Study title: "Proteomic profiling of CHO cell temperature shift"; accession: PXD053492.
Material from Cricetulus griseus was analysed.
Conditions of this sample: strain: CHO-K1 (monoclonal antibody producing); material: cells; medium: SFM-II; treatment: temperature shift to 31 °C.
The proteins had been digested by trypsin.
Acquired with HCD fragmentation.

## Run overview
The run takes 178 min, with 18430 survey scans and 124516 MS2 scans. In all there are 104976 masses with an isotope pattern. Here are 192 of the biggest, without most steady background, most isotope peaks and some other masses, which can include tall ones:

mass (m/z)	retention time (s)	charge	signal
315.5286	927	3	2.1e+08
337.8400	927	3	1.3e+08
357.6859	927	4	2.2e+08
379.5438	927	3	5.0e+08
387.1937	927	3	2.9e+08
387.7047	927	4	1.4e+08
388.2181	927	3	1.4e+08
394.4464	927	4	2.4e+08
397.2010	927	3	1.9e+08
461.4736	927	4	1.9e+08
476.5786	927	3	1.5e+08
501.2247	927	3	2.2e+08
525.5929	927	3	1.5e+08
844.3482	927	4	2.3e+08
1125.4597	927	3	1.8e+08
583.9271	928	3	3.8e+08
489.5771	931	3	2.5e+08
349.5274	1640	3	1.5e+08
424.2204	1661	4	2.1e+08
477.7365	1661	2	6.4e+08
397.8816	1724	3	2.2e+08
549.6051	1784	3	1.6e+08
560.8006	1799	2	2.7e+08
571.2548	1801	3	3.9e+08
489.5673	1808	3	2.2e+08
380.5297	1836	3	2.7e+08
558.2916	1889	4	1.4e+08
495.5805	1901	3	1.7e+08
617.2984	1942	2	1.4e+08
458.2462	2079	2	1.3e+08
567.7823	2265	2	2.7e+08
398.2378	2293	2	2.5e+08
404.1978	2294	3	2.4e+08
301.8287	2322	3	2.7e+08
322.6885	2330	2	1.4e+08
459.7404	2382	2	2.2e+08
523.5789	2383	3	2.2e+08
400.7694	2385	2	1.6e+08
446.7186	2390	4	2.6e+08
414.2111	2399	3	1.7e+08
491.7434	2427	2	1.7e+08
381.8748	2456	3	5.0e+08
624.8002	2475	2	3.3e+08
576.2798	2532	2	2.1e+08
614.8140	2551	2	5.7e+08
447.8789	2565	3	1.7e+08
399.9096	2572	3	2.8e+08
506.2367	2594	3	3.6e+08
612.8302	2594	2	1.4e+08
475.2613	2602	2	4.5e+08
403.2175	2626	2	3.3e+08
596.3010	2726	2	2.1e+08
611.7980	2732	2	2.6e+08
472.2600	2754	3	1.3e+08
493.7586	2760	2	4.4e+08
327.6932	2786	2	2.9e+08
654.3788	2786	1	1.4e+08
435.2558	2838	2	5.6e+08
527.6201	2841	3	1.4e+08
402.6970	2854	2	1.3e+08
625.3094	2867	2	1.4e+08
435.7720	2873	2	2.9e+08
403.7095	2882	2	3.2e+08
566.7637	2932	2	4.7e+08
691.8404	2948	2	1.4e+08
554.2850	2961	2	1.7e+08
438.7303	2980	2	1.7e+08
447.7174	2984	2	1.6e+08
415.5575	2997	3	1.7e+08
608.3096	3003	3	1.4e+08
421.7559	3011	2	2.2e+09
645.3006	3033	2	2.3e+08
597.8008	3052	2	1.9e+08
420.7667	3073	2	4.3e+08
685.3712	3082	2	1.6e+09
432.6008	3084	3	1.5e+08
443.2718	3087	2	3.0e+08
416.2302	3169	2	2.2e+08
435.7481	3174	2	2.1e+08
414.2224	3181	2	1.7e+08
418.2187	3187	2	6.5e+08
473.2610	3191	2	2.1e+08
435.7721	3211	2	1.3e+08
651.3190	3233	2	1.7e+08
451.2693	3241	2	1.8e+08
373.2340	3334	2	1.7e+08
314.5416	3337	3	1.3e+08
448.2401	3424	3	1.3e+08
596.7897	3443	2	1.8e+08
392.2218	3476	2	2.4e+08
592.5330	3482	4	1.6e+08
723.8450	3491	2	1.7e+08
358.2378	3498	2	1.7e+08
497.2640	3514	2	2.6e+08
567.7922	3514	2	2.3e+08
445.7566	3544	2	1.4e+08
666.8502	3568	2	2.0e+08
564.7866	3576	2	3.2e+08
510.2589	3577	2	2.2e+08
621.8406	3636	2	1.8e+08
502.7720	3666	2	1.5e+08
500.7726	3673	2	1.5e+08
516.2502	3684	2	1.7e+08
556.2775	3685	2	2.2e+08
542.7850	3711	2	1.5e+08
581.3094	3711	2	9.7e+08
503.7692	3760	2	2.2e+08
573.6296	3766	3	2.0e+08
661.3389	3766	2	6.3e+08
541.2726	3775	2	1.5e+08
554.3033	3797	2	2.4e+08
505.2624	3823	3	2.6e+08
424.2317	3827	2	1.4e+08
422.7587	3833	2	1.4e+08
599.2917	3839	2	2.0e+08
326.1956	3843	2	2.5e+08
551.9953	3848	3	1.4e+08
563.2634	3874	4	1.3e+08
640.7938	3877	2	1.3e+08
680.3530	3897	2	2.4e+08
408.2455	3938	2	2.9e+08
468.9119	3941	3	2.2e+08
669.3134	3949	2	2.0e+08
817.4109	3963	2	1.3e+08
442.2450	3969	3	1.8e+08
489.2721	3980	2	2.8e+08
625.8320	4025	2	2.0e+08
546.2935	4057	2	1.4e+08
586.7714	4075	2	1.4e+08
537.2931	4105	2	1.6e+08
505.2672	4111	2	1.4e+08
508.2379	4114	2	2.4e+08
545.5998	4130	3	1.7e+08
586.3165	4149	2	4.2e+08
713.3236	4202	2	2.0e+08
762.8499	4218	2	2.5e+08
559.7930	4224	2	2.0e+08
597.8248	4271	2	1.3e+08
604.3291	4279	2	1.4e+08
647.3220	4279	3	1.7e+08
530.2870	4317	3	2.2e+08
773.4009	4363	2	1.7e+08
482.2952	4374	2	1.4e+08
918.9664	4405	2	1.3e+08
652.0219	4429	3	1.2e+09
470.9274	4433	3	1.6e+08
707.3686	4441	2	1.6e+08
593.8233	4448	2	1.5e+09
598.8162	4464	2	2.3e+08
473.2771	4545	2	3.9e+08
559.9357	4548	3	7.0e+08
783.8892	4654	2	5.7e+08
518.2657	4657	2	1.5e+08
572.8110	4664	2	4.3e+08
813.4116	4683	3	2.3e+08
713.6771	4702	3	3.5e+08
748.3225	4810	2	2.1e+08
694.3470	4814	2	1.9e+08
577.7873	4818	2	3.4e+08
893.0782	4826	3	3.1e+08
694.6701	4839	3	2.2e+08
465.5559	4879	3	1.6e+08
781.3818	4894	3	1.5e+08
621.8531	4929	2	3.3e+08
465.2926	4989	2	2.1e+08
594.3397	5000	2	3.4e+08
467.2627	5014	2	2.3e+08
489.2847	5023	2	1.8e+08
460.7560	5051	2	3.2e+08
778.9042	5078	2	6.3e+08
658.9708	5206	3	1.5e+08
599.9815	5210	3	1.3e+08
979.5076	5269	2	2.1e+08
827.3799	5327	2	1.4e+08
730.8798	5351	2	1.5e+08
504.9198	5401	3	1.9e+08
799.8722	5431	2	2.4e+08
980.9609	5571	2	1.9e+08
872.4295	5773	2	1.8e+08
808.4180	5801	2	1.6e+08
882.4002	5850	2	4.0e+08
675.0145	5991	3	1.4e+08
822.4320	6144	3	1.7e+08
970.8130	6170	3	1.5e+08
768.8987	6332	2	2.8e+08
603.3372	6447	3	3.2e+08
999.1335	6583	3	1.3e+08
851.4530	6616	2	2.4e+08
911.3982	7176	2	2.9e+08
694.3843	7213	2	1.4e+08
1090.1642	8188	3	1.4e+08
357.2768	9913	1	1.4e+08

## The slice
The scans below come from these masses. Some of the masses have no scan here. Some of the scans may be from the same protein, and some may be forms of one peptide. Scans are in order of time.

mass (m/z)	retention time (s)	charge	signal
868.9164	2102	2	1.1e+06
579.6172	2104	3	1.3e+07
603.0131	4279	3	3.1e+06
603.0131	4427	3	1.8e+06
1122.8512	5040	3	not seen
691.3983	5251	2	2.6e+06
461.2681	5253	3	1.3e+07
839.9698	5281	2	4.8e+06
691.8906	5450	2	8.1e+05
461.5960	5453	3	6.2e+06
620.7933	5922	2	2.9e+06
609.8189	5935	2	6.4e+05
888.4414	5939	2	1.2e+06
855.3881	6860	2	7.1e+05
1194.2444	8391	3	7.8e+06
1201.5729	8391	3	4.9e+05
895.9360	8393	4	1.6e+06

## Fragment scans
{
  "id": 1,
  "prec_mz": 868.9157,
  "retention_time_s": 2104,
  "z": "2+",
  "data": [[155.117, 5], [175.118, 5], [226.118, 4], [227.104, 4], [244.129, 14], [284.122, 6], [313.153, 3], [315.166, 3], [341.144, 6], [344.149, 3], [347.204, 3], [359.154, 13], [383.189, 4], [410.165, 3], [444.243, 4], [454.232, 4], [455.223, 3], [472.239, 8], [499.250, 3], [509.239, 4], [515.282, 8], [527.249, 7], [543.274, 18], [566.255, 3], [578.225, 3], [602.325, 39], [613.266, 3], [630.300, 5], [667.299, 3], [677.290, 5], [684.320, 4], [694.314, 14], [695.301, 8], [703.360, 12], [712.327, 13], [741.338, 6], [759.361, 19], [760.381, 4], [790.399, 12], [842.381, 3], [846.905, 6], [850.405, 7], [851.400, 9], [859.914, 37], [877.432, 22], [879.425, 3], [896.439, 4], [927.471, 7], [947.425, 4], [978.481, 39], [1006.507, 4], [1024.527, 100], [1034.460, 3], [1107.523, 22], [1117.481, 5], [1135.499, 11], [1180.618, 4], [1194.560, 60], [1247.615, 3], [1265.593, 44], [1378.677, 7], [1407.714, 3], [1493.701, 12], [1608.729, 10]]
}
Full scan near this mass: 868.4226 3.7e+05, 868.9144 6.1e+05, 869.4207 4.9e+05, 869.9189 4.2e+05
Suggested sequence: KDDLASETSSTPGTATR
Chance of being right: 99%
From: Ribosomal L1 domain-containing protein 1 (Rsl1d1, G3GWL7)
Matched peaks:
mz,ion
175.118,y1
226.118,b2-H2O
227.104,b2-NH3
244.129,b2
341.144,b3-H2O
347.204,y3
359.154,b3
444.243,a4
454.232,b4-H2O
472.239,b4
515.282,a5
543.274,b5
602.325,y6
630.300,b6
741.338,b7-H2O
790.399,y8
842.381,b8-H2O
859.914,p-H2O++
877.432,y9
947.425,b9
978.481,y10
1034.460,b10
1107.523,y11
1135.499,b11
1194.560,y12
1265.593,y13
1378.677,y14
1493.701,y15
1608.729,y16

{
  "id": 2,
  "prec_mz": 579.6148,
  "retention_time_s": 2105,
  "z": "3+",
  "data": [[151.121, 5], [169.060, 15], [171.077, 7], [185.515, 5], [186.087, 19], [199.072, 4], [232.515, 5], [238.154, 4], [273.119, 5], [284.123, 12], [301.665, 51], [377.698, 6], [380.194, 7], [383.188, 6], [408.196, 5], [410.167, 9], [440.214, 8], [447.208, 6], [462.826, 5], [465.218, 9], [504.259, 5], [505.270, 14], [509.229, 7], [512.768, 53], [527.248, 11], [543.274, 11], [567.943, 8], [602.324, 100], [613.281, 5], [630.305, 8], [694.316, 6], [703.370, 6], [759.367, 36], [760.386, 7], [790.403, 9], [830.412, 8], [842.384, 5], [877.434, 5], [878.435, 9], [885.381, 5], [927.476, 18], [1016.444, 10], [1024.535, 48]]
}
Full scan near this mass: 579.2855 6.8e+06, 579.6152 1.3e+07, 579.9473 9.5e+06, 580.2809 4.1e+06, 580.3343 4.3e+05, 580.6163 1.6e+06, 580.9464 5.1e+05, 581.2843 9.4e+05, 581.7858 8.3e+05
The same neutral mass as scan 1, at another charge and at about the same time. The peaks in common include that scan's b5, b6, y6, y8 and y9.
Suggested sequence: KDDLASETSSTPGTATR
Chance of being right: 99%
From: Ribosomal L1 domain-containing protein 1 (Rsl1d1, G3GWL7)
Matched peaks:
mz,ion
171.077,b3-H2O++
301.665,y6++
505.270,y5
543.274,b5
602.324,y6
613.281,b6-NH3
630.305,b6
703.370,y7
790.403,y8
842.384,b8-H2O
877.434,y9
1016.444,b10-H2O

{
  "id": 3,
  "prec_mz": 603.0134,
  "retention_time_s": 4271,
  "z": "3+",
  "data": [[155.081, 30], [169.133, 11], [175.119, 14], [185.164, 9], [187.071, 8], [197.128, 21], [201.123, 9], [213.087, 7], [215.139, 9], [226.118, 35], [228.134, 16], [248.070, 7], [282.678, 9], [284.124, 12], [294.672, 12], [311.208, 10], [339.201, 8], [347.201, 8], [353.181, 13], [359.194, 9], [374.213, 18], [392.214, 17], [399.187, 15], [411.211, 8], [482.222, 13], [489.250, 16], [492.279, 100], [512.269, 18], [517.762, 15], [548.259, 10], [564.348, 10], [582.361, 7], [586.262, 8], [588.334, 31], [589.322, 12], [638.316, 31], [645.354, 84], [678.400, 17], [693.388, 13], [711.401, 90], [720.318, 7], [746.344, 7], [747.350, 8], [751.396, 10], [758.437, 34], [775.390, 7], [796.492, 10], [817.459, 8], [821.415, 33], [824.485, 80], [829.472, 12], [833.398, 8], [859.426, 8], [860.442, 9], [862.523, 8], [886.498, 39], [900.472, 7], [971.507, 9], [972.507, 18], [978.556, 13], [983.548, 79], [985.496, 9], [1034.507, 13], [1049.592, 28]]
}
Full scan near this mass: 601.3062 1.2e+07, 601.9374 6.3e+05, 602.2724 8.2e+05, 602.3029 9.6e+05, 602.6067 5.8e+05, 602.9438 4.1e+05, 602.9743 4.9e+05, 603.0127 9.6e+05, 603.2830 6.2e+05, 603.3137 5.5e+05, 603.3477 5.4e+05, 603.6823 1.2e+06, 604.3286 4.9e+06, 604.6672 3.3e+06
Suggested sequence: KALPATEIPGALGPVTSGK
Chance of being right: 99%
From: Ribosomal L1 domain-containing protein 1 (Rsl1d1, G3GWL7)
Matched peaks:
mz,ion
155.081,PG internal
197.128,b4-NH3++
201.123,VT internal
226.118,PGA internal
282.678,b6-H2O++
294.672,y6++
339.201,IPGA internal
347.201,b7-H2O++
392.214,y4
399.187,PATE internal
492.279,y11++
512.269,PATEI internal
564.348,b6-H2O
582.361,b6
588.334,y6
645.354,y7
693.388,b7-H2O
711.401,b7
758.437,y8
796.492,a8
824.485,b8
829.472,y9
886.498,y10
978.556,b10
983.548,y11
1049.592,b11
Another precursor seems to contribute: KMEEEVLLLEDQNSK [z=3] - y6 720.318, y7 833.398, b7 859.426, b8 972.507

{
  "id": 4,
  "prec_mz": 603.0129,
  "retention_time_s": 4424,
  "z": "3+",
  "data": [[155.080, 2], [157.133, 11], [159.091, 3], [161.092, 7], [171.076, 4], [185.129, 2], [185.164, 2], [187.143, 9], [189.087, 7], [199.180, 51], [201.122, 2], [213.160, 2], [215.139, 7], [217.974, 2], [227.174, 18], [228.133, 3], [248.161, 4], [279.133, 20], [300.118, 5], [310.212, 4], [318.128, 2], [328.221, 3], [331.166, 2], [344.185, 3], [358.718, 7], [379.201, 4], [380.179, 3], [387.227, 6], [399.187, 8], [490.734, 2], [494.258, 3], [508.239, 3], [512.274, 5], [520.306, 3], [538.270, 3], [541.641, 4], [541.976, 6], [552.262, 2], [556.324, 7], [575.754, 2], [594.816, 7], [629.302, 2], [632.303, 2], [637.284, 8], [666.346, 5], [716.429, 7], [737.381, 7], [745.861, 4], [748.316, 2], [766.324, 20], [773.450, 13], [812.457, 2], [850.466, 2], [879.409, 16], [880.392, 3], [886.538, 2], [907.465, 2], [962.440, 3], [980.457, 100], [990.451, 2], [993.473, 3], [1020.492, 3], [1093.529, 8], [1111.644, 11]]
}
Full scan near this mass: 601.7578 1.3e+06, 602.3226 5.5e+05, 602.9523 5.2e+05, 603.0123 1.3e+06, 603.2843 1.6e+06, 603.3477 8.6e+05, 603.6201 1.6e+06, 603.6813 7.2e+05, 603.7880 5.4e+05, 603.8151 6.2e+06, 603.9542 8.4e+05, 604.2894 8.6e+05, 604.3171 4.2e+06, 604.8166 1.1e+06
Suggested sequence: ALPATEIPGALGPVTSGKK
Chance of being right: 90%
From: Ribosomal L1 domain-containing protein 1 (Rsl1d1, G3GWL7)
Matched peaks:
mz,ion
157.133,a2
185.129,b2
358.718,y7++
387.227,y8++
520.306,y5
541.641,y17+++
541.976,y17+++ iso1
556.324,y12++
716.429,y7
773.450,y8
850.466,b9
886.538,y9
1111.644,y12
Another precursor seems to contribute: LITLEEEMTK [z=2] - b2 227.174, y2 248.161, b3 328.221, y3 379.201, y4 508.239, y5 637.284, y6 766.324, y7 879.409, y8 980.457

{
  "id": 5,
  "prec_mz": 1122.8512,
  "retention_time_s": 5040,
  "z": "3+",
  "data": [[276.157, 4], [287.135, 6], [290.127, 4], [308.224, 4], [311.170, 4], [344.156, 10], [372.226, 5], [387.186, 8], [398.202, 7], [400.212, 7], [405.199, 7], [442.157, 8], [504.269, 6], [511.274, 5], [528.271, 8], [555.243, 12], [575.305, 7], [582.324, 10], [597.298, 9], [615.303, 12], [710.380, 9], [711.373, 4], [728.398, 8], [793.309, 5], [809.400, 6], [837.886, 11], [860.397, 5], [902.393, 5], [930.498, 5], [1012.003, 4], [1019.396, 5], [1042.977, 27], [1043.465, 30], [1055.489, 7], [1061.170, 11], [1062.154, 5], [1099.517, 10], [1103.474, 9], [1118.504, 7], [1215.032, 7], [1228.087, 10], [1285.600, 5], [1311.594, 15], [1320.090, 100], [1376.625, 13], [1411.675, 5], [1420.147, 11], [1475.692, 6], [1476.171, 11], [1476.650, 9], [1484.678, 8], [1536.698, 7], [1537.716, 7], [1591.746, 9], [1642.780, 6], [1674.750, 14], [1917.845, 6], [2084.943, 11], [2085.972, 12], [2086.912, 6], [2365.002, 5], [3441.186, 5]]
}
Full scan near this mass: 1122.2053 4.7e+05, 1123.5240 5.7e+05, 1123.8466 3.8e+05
Suggested sequence: LASGAQSIPNDDIPAHNEGPSLEEDSFAVEEK
Chance of being right: 90%
From: Coordinator of PRMT5 and differentiation stimulator isoform X2 (Coprs, A0A8C2MT99)
Matched peaks:
mz,ion
276.157,y2
287.135,AQS internal
311.170,b4-H2O
344.156,SGAQ internal
372.226,a5
387.186,y3-H2O
400.212,b5
405.199,y3
442.157,PNDD internal
504.269,y4
528.271,b6
555.243,PNDDI internal
575.305,y5
597.298,b7-H2O
615.303,b7
710.380,b8-H2O
711.373,b8-NH3
728.398,b8
809.400,y7
1042.977,y19++
1099.517,y20++
1311.594,y24-NH3++
1320.090,y24++
1376.625,y25++
1420.147,y26++
1475.692,y27-NH3++
1536.698,y14
1537.716,b30-NH3++
1591.746,y30++
2084.943,y19

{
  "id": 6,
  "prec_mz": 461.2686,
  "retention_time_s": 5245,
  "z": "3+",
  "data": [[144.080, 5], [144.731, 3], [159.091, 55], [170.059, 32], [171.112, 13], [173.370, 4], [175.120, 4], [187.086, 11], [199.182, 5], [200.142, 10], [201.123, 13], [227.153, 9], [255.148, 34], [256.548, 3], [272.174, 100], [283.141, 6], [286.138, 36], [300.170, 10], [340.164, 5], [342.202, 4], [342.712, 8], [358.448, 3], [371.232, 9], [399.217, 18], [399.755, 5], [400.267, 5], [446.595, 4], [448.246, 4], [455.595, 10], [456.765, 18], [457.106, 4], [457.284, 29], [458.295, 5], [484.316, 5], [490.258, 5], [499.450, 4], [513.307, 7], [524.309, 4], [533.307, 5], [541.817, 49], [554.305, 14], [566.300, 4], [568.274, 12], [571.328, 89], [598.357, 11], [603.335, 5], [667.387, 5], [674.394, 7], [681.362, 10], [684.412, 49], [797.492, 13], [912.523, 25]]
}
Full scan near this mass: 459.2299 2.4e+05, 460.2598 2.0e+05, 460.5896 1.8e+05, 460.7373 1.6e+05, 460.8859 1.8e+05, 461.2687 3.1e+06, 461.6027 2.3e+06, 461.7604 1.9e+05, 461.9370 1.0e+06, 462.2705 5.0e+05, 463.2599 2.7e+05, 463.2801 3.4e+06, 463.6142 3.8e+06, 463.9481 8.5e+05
Suggested sequence: WIGLDLINGKPR
Chance of being right: 99%
From: T-complex protein 1 subunit alpha (TCP1, P18279)
Matched peaks:
mz,ion
159.091,imm W
171.112,IG internal
175.120,y1
255.148,y2-NH3
272.174,y2
286.138,GLD internal
300.170,b2
342.202,LDL internal
342.712,y6++
400.267,y3
448.246,y8-NH3++
455.595,p-NH3+++
456.765,y8++
457.284,y4
513.307,y9++
533.307,y10-NH3++
541.817,y10++
554.305,y5-NH3
571.328,y5
598.357,y11++
667.387,y6-NH3
684.412,y6
797.492,y7
912.523,y8

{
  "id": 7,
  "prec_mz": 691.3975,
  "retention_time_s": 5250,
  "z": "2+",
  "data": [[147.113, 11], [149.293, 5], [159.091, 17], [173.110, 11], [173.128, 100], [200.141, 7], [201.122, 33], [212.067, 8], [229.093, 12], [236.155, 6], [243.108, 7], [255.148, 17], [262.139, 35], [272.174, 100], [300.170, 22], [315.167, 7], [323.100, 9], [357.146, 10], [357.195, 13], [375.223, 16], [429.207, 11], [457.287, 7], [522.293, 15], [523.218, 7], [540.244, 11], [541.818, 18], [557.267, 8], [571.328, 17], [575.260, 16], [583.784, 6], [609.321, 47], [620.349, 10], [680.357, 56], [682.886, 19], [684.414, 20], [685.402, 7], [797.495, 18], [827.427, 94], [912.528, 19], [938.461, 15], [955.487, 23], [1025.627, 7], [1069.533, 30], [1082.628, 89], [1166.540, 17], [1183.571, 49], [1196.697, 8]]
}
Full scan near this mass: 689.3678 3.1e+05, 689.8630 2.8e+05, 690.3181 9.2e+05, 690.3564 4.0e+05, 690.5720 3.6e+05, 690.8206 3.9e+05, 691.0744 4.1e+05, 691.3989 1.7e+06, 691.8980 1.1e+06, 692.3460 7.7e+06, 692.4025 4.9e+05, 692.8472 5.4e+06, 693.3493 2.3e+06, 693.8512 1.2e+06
The same neutral mass as scan 6, at another charge and at about the same time. Shared peaks include that scan's b2, y2, y4, y5, y6, y7, y8 and y10++.
Suggested sequence: WIGLDLINGKPR
Chance of being right: 99%
From: T-complex protein 1 subunit alpha (TCP1, P18279)
Matched peaks:
mz,ion
159.091,imm W
255.148,y2-NH3
272.174,y2
300.170,b2
357.195,b3
457.287,y4
541.818,y10++
571.328,y5
682.886,p-NH3++
684.414,y6
797.495,y7
912.528,y8
1025.627,y9
1082.628,y10
Another precursor seems to contribute: SLNNQFASFIDK [z=2] - y1 147.113, b2 201.122, y2 262.139, b3 315.167, y3 375.223, b4 429.207, y4 522.293, b5 557.267, y5 609.321, y6 680.357, y7 827.427, y8 955.487, y9 1069.533, y10 1183.571

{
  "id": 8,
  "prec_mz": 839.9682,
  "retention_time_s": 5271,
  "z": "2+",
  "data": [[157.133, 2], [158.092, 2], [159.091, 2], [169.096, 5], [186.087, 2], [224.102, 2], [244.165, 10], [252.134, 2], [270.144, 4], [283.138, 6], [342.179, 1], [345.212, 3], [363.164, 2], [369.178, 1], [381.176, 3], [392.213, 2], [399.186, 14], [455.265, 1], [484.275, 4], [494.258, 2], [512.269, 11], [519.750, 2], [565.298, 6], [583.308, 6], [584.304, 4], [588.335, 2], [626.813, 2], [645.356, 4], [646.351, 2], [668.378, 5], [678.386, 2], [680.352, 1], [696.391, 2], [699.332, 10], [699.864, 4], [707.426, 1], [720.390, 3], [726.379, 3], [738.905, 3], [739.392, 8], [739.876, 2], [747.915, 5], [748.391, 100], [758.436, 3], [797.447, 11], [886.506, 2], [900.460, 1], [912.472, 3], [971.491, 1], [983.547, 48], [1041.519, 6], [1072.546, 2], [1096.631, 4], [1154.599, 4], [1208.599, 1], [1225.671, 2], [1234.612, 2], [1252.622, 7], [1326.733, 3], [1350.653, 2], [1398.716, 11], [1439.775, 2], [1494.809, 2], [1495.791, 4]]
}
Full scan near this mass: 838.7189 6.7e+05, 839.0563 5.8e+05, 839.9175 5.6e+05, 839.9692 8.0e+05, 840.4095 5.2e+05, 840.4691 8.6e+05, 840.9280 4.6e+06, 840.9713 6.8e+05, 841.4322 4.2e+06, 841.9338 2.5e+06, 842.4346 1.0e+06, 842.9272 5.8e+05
Compared with scan 4, the neutral mass is about 128.10 Da lighter. Moved by the same mass: that scan's y5 to 392.213 (y4 here), y7 to 588.335 (y6 here), y8 to 645.356 (y7 here), y9 to 758.436 (y8 here), y12 to 983.547 (y11 here).
Suggested sequence: ALPATEIPGALGPVTSGK
Chance of being right: 99%
From: Ribosomal L1 domain-containing protein 1 (Rsl1d1, G3GWL7)
Matched peaks:
mz,ion
157.133,a2
252.134,PAT-H2O internal
270.144,PAT internal
392.213,y4
399.186,PATE internal
512.269,PATEI internal
565.298,b6-H2O
583.308,b6
588.335,y6
645.356,y7
678.386,b7-H2O
696.391,b7
738.905,y16-H2O++
739.392,y16-NH3++
747.915,y16++
758.436,y8
886.506,y10
983.547,y11
1096.631,y12
1225.671,y13
1326.733,y14
1494.809,y16

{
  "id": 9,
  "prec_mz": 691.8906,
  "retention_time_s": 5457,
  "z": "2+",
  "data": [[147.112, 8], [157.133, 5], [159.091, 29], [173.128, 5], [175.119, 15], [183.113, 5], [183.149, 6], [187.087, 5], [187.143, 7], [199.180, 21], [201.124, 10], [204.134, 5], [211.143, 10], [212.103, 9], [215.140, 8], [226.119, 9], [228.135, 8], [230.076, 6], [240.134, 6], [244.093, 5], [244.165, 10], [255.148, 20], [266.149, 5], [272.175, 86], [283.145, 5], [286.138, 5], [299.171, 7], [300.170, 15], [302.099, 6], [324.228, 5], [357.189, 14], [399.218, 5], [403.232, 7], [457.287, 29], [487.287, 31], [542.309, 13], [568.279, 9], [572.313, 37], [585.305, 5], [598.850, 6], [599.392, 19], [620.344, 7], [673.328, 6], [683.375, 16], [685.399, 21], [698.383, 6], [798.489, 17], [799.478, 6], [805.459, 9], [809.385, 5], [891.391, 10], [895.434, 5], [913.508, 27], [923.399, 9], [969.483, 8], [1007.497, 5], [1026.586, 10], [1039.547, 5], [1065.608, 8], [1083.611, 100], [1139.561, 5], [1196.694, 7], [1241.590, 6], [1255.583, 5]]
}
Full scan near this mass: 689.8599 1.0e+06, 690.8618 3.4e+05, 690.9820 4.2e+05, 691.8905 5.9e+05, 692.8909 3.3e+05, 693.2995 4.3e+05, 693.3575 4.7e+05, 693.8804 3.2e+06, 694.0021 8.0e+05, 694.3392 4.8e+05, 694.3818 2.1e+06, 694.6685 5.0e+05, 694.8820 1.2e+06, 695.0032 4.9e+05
Against scan 6, the neutral mass is about 0.98 Da heavier. The peaks in common include that scan's b2, y1, y2 and y4. Moved by the same mass, divided by the ion's charge: scan 6's y5 to 572.313, y6 to 685.399, y7 to 798.489, y8 to 913.508, y10++ to 542.309.
Suggested sequence: WIGLDLIN(deam)GKPR
Chance of being right: 99%
From: T-complex protein 1 subunit alpha (TCP1, P18279)
Matched peaks:
mz,ion
159.091,imm W
175.119,y1
255.148,y2-NH3
272.175,y2
286.138,GLD internal
300.170,b2
357.189,b3
457.287,y4
542.309,y10++
572.313,y5
585.305,b5
598.850,y11++
683.375,p-NH3++
685.399,y6
698.383,b6
798.489,y7
913.508,y8
1026.586,y9
1065.608,y10-H2O
1083.611,y10
1196.694,y11

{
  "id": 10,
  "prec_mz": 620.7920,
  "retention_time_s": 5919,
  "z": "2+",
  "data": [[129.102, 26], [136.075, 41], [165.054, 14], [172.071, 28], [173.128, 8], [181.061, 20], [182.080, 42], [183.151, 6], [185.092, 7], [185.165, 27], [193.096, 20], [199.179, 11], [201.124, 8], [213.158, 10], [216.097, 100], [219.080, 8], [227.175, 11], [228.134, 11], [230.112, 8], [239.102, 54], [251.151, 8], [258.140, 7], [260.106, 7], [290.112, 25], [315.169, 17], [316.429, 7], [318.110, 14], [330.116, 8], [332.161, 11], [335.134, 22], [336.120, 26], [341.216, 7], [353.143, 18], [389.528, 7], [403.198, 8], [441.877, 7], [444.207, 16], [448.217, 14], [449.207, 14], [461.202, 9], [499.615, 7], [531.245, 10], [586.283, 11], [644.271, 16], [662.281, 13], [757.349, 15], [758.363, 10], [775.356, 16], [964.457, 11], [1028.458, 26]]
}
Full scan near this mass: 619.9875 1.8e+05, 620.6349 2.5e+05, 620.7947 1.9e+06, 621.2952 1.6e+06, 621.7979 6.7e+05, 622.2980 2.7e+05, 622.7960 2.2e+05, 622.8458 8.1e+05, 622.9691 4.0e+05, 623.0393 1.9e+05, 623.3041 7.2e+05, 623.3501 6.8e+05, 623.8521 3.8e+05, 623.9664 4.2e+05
Suggested sequence: SQVESMLINGY
Chance of being right: 99%
From: T-complex protein 1 subunit alpha (TCP1, P18279)
Matched peaks:
mz,ion
136.075,imm Y
172.071,NG internal
182.080,y1
199.179,LI-CO internal
216.097,b2
219.080,SM internal
227.175,LI internal
228.134,QV internal
239.102,y2
315.169,b3
332.161,SML internal
335.134,y3-H2O
336.120,y3-NH3
341.216,LIN internal
353.143,y3
444.207,b4
448.217,y4-H2O
449.207,y4-NH3
461.202,ESML internal
531.245,b5
644.271,b6-H2O
662.281,b6
757.349,b7-H2O
775.356,b7

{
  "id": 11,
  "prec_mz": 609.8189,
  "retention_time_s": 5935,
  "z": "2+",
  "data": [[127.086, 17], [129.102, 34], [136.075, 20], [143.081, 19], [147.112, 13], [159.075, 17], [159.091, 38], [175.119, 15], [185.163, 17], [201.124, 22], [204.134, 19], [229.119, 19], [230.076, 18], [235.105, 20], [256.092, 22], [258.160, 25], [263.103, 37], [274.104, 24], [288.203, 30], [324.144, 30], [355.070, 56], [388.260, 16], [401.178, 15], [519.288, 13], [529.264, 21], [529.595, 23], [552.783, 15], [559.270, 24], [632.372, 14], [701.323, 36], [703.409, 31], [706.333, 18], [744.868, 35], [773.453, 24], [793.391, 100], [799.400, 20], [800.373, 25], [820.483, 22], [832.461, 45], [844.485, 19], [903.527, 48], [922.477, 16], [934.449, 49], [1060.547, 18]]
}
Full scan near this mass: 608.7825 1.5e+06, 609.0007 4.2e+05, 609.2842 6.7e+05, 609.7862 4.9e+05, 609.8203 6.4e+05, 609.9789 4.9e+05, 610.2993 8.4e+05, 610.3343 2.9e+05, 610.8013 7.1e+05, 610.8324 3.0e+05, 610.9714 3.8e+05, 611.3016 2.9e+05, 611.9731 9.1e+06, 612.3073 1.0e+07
Suggested sequence: GTDLEALMAIGK
Chance of being right: 99%
From: Neuroblastoma-amplified sequence isoform X1 (Nbas, A0A9J7G9A5)
Matched peaks:
mz,ion
129.102,y1-H2O
147.112,y1
159.075,b2
204.134,y2
256.092,b3-H2O
274.104,b3
388.260,y4
519.288,y5
632.372,y6
703.409,y7
832.461,y8
1060.547,y10

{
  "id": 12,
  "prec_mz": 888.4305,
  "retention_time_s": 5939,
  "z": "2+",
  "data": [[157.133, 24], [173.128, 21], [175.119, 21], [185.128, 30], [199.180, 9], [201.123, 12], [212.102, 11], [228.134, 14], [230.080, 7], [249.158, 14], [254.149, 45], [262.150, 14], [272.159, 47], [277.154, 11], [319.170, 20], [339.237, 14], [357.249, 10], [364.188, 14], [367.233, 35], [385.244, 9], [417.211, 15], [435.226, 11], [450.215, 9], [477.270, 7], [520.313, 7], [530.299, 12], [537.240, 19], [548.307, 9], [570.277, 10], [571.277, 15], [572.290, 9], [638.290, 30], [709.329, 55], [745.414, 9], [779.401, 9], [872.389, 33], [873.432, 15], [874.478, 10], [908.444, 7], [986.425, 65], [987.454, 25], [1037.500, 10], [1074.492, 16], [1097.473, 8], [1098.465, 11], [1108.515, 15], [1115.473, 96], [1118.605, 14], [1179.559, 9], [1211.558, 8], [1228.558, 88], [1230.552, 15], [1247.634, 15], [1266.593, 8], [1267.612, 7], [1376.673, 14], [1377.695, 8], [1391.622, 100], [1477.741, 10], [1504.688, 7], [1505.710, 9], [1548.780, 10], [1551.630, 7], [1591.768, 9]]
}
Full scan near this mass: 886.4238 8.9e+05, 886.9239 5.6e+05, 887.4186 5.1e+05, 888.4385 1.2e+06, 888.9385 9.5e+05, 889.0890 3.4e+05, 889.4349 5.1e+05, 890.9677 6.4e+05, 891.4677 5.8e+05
Suggested sequence: ALSIYLENYATSMGSR
Chance of being right: 99%
From: T-complex protein 1 subunit alpha (TCP1, P18279)
Matched peaks:
mz,ion
157.133,a2
173.128,LS-CO internal
175.119,y1
185.128,b2
201.123,LS internal
249.158,IY-CO internal
254.149,b3-H2O
262.150,y2
272.159,b3
277.154,IY internal
319.170,y3
357.249,a4
364.188,SIY internal
367.233,b4-H2O
385.244,b4
450.215,y4
477.270,LSIY internal
520.313,a5
530.299,b5-H2O
537.240,y5
548.307,b5
638.290,y6
709.329,y7
872.389,y8
986.425,y9
1097.473,y10-H2O
1115.473,y10
1228.558,y11
1391.622,y12
1504.688,y13

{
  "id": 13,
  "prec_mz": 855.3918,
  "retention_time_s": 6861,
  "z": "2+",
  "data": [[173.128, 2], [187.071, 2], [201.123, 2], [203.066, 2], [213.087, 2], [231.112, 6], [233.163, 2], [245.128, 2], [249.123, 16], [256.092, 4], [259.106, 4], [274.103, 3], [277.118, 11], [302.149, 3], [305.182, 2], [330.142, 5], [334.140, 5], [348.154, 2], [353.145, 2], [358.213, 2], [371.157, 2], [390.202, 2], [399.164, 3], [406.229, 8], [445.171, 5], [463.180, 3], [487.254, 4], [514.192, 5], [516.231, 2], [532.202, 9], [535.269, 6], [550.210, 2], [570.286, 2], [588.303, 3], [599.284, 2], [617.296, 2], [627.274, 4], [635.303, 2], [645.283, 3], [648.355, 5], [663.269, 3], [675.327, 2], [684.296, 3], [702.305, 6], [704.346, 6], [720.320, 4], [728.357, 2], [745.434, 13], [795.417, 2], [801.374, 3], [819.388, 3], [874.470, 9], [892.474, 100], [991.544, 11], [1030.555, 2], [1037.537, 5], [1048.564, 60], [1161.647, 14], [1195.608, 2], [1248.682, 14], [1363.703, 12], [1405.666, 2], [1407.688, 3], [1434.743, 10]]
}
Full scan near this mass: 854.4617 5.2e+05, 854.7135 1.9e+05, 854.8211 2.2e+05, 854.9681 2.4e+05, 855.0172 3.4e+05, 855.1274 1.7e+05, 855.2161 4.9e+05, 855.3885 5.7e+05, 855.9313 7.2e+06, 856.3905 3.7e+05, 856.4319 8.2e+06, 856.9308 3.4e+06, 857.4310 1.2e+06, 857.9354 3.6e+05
Suggested sequence: (ac)-MEPDGTYEPGFVGIR
Chance of being right: 90%
From: DNA-directed RNA polymerase subunit (LOC113837639, A0A9J7GME1)
Matched peaks:
mz,ion
704.346,y13++
745.434,y7
874.470,y8
1037.537,y9
1195.608,y11
1407.688,y13
Another precursor seems to contribute: EFADSLGVPFLETSAK [z=2] - b2 277.118, y3 305.182, b3 348.154, y4 406.229, b4 463.180, y5 535.269, b5 550.210, y6 648.355, b7 720.320, y7 795.417, b8 819.388, y8 892.474, y9 991.544, y10 1048.564, y11 1161.647, y12 1248.682, y13 1363.703, y14 1434.743

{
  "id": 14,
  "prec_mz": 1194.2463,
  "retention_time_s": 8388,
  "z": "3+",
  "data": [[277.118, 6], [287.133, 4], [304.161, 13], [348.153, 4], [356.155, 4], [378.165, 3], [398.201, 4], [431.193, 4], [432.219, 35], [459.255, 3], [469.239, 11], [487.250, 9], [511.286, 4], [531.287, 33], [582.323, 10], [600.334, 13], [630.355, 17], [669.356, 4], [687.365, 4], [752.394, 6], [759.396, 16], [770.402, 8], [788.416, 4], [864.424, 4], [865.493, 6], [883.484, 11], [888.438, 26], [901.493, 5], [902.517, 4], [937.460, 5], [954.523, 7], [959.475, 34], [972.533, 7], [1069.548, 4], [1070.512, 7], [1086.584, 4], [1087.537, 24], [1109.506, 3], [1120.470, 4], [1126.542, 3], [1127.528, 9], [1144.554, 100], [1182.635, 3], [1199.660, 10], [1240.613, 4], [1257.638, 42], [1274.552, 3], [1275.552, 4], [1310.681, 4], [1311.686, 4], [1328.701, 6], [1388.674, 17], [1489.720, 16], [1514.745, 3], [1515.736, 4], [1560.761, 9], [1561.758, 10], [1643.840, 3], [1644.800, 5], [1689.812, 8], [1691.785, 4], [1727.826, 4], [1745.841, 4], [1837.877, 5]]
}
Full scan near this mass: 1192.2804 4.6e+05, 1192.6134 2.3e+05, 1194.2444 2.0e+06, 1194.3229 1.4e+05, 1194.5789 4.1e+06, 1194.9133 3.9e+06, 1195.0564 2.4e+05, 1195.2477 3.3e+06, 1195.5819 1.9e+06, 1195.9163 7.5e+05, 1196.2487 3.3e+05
Suggested sequence: ASGASILSTLANLEGEETFEATMLGQAEEVVQER
Chance of being right: 99%
From: T-complex protein 1 subunit alpha (TCP1, P18279)
Matched peaks:
mz,ion
277.118,FE internal
287.133,b4
304.161,y2
348.153,FEA internal
356.155,b5-H2O
378.165,ETF internal
432.219,y3
459.255,a6
469.239,b6-H2O
487.250,b6
531.287,y4
582.323,b7-H2O
600.334,b7
630.355,y5
669.356,b8-H2O
687.365,b8
759.396,y6
770.402,b9-H2O
788.416,b9
883.484,b10-H2O
888.438,y7
901.493,b10
954.523,b11-H2O
959.475,y8
972.533,b11
1069.548,b12-NH3
1070.512,y9-NH3
1086.584,b12
1087.537,y9
1126.542,y10-H2O
1127.528,y10-NH3
1144.554,y10
1182.635,b13-NH3
1199.660,b13
1240.613,y11-NH3
1257.638,y11
1310.681,b14-H2O
1311.686,b14-NH3
1328.701,b14
1388.674,y12
1489.720,y13
1560.761,y14
1561.758,y14 iso1
1689.812,y15
1727.826,b18-NH3

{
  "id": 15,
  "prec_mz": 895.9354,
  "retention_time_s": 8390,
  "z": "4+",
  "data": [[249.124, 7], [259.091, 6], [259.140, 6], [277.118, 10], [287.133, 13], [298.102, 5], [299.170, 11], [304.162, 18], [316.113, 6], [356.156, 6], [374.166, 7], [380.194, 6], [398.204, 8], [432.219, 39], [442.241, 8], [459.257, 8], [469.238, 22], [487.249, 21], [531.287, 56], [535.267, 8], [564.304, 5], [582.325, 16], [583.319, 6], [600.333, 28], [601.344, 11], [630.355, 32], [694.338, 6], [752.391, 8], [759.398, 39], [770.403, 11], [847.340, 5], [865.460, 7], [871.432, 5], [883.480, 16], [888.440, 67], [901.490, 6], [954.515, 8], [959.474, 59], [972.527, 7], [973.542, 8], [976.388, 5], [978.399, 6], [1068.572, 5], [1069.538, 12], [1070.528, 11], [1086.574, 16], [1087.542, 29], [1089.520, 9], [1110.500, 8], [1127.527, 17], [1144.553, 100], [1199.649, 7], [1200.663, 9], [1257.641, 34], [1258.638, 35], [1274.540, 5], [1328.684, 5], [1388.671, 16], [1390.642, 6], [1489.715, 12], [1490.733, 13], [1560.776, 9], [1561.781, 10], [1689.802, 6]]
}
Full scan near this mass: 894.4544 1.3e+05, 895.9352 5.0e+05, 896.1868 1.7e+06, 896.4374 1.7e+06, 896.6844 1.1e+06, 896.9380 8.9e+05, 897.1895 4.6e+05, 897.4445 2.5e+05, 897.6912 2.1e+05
Same neutral mass as scan 14, at another charge and at about the same time. Shared peaks include that scan's y8, y9, y10, y11, y12, y13, y14 and y15.
Suggested sequence: ASGASILSTLANLEGEETFEATMLGQAEEVVQER
Chance of being right: 99%
From: T-complex protein 1 subunit alpha (TCP1, P18279)
Matched peaks:
mz,ion
249.124,TF internal
259.091,EE internal
259.140,a4
277.118,FE internal
287.133,b4
298.102,EGE-H2O internal
299.170,LAN internal
304.162,y2
316.113,EGE internal
356.156,b5-H2O
374.166,b5
432.219,y3
459.257,a6
469.238,b6-H2O
487.249,b6
531.287,y4
535.267,y9-H2O++
582.325,b7-H2O
600.333,b7
630.355,y5
759.398,y6
770.403,b9-H2O
883.480,b10-H2O
888.440,y7
901.490,b10
954.515,b11-H2O
959.474,y8
972.527,b11
1068.572,b12-H2O
1069.538,b12-NH3
1086.574,b12
1087.542,y9
1127.527,y10-NH3
1144.553,y10
1199.649,b13
1257.641,y11
1258.638,y11 iso1
1388.671,y12
1489.715,y13
1560.776,y14
1561.781,y14 iso1
1689.802,y15

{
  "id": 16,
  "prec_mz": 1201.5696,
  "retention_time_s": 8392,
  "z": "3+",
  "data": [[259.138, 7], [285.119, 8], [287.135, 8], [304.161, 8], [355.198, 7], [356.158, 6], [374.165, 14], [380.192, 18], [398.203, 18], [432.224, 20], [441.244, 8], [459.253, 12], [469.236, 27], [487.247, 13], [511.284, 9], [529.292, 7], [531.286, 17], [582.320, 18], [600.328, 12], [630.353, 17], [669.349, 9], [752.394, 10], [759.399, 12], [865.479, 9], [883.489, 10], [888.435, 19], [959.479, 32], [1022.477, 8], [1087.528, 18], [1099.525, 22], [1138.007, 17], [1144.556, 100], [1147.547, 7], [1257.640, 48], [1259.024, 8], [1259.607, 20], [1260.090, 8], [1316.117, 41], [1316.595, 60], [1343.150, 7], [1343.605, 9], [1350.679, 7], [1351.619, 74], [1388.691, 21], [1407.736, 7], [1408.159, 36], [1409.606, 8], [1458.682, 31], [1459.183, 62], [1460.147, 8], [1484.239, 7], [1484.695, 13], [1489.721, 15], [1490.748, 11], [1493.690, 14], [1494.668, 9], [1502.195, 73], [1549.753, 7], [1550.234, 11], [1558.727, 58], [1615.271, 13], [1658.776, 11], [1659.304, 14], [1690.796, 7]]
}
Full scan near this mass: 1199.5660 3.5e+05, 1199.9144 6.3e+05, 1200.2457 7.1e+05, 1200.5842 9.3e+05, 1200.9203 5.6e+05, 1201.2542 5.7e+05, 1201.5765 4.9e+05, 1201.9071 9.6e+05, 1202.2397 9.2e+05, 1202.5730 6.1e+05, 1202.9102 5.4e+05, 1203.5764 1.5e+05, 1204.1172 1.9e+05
Relative to scan 14, this peptide measures about 21.97 Da heavier. The peaks in common include scan 14's y6, y7, y8, y9, y10, y11, y12 and y13. Shifted by that mass: that scan's b14 to 1350.679.
Suggested sequence: ASGASILSTLANLEGEETFEATMLGQAEEVVQER + a sodium ion in place of a proton (+21.982 Da) (site open)
Chance of being right: 90%
From: T-complex protein 1 subunit alpha (TCP1, P18279)
Matched peaks:
mz,ion
259.138,a4
287.135,b4
304.161,y2
356.158,b5-H2O
374.165,b5
432.224,y3
459.253,a6
469.236,b6-H2O
487.247,b6
531.286,y4
582.320,b7-H2O
600.328,b7
630.353,y5
669.349,b8-H2O
759.399,y6
883.489,b10-H2O
888.435,y7
959.479,y8
1087.528,y9
1144.556,y10
1257.640,y11
1316.117,y23++
1350.679,b14
1351.619,y24++
1388.691,y12
1407.736,b15
1408.159,y25++
1458.682,y26++
1459.183,y26++ iso1
1489.721,y13
1493.690,y27-NH3++
1502.195,y27++
1549.753,y28-H2O++
1550.234,y28-NH3++
1558.727,y28++
1615.271,y29++
1658.776,y30++

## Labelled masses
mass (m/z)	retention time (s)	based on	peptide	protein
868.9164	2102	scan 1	KDDLASETSSTPGTATR	Rsl1d1
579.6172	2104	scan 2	KDDLASETSSTPGTATR	Rsl1d1
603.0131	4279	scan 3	KALPATEIPGALGPVTSGK	Rsl1d1
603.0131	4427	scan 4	ALPATEIPGALGPVTSGKK	Rsl1d1
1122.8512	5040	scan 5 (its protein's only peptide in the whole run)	LASGAQSIPNDDIPAHNEGPSLEEDSFAVEEK	Coprs (rests on one peptide)
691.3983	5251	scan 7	WIGLDLINGKPR	TCP1
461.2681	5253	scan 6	WIGLDLINGKPR	TCP1
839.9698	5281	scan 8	ALPATEIPGALGPVTSGK	Rsl1d1
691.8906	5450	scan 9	WIGLDLIN(deam)GKPR	TCP1
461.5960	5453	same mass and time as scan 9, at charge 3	WIGLDLIN(deam)GKPR	TCP1
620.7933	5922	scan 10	SQVESMLINGY	TCP1
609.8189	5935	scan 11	GTDLEALMAIGK	Nbas
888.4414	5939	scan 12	ALSIYLENYATSMGSR	TCP1
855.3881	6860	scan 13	(ac)-MEPDGTYEPGFVGIR	DNA-directed RNA polymerase subunit (A0A9J7GME1)
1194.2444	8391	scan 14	ASGASILSTLANLEGEETFEATMLGQAEEVVQER	TCP1
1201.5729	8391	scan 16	ASGASILSTLANLEGEETFEATMLGQAEEVVQER and a sodium ion in place of a proton (+21.982 Da), position not fixed by the fragments	TCP1
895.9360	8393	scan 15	ASGASILSTLANLEGEETFEATMLGQAEEVVQER	TCP1

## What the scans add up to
- Scans 1, 2, 3, 4 and 8: 4 peptides of Ribosomal L1 domain-containing protein 1 (Rsl1d1, G3GWL7). These scans cover residues 306-322 and 387-406 of its 442 residues.
- Scans 6, 7, 9, 10, 12, 14, 15 and 16: 4 peptides of T-complex protein 1 subunit alpha (TCP1, P18279). These scans cover residues 204-214, 322-355, 418-433 and 485-496 of its 556 residues.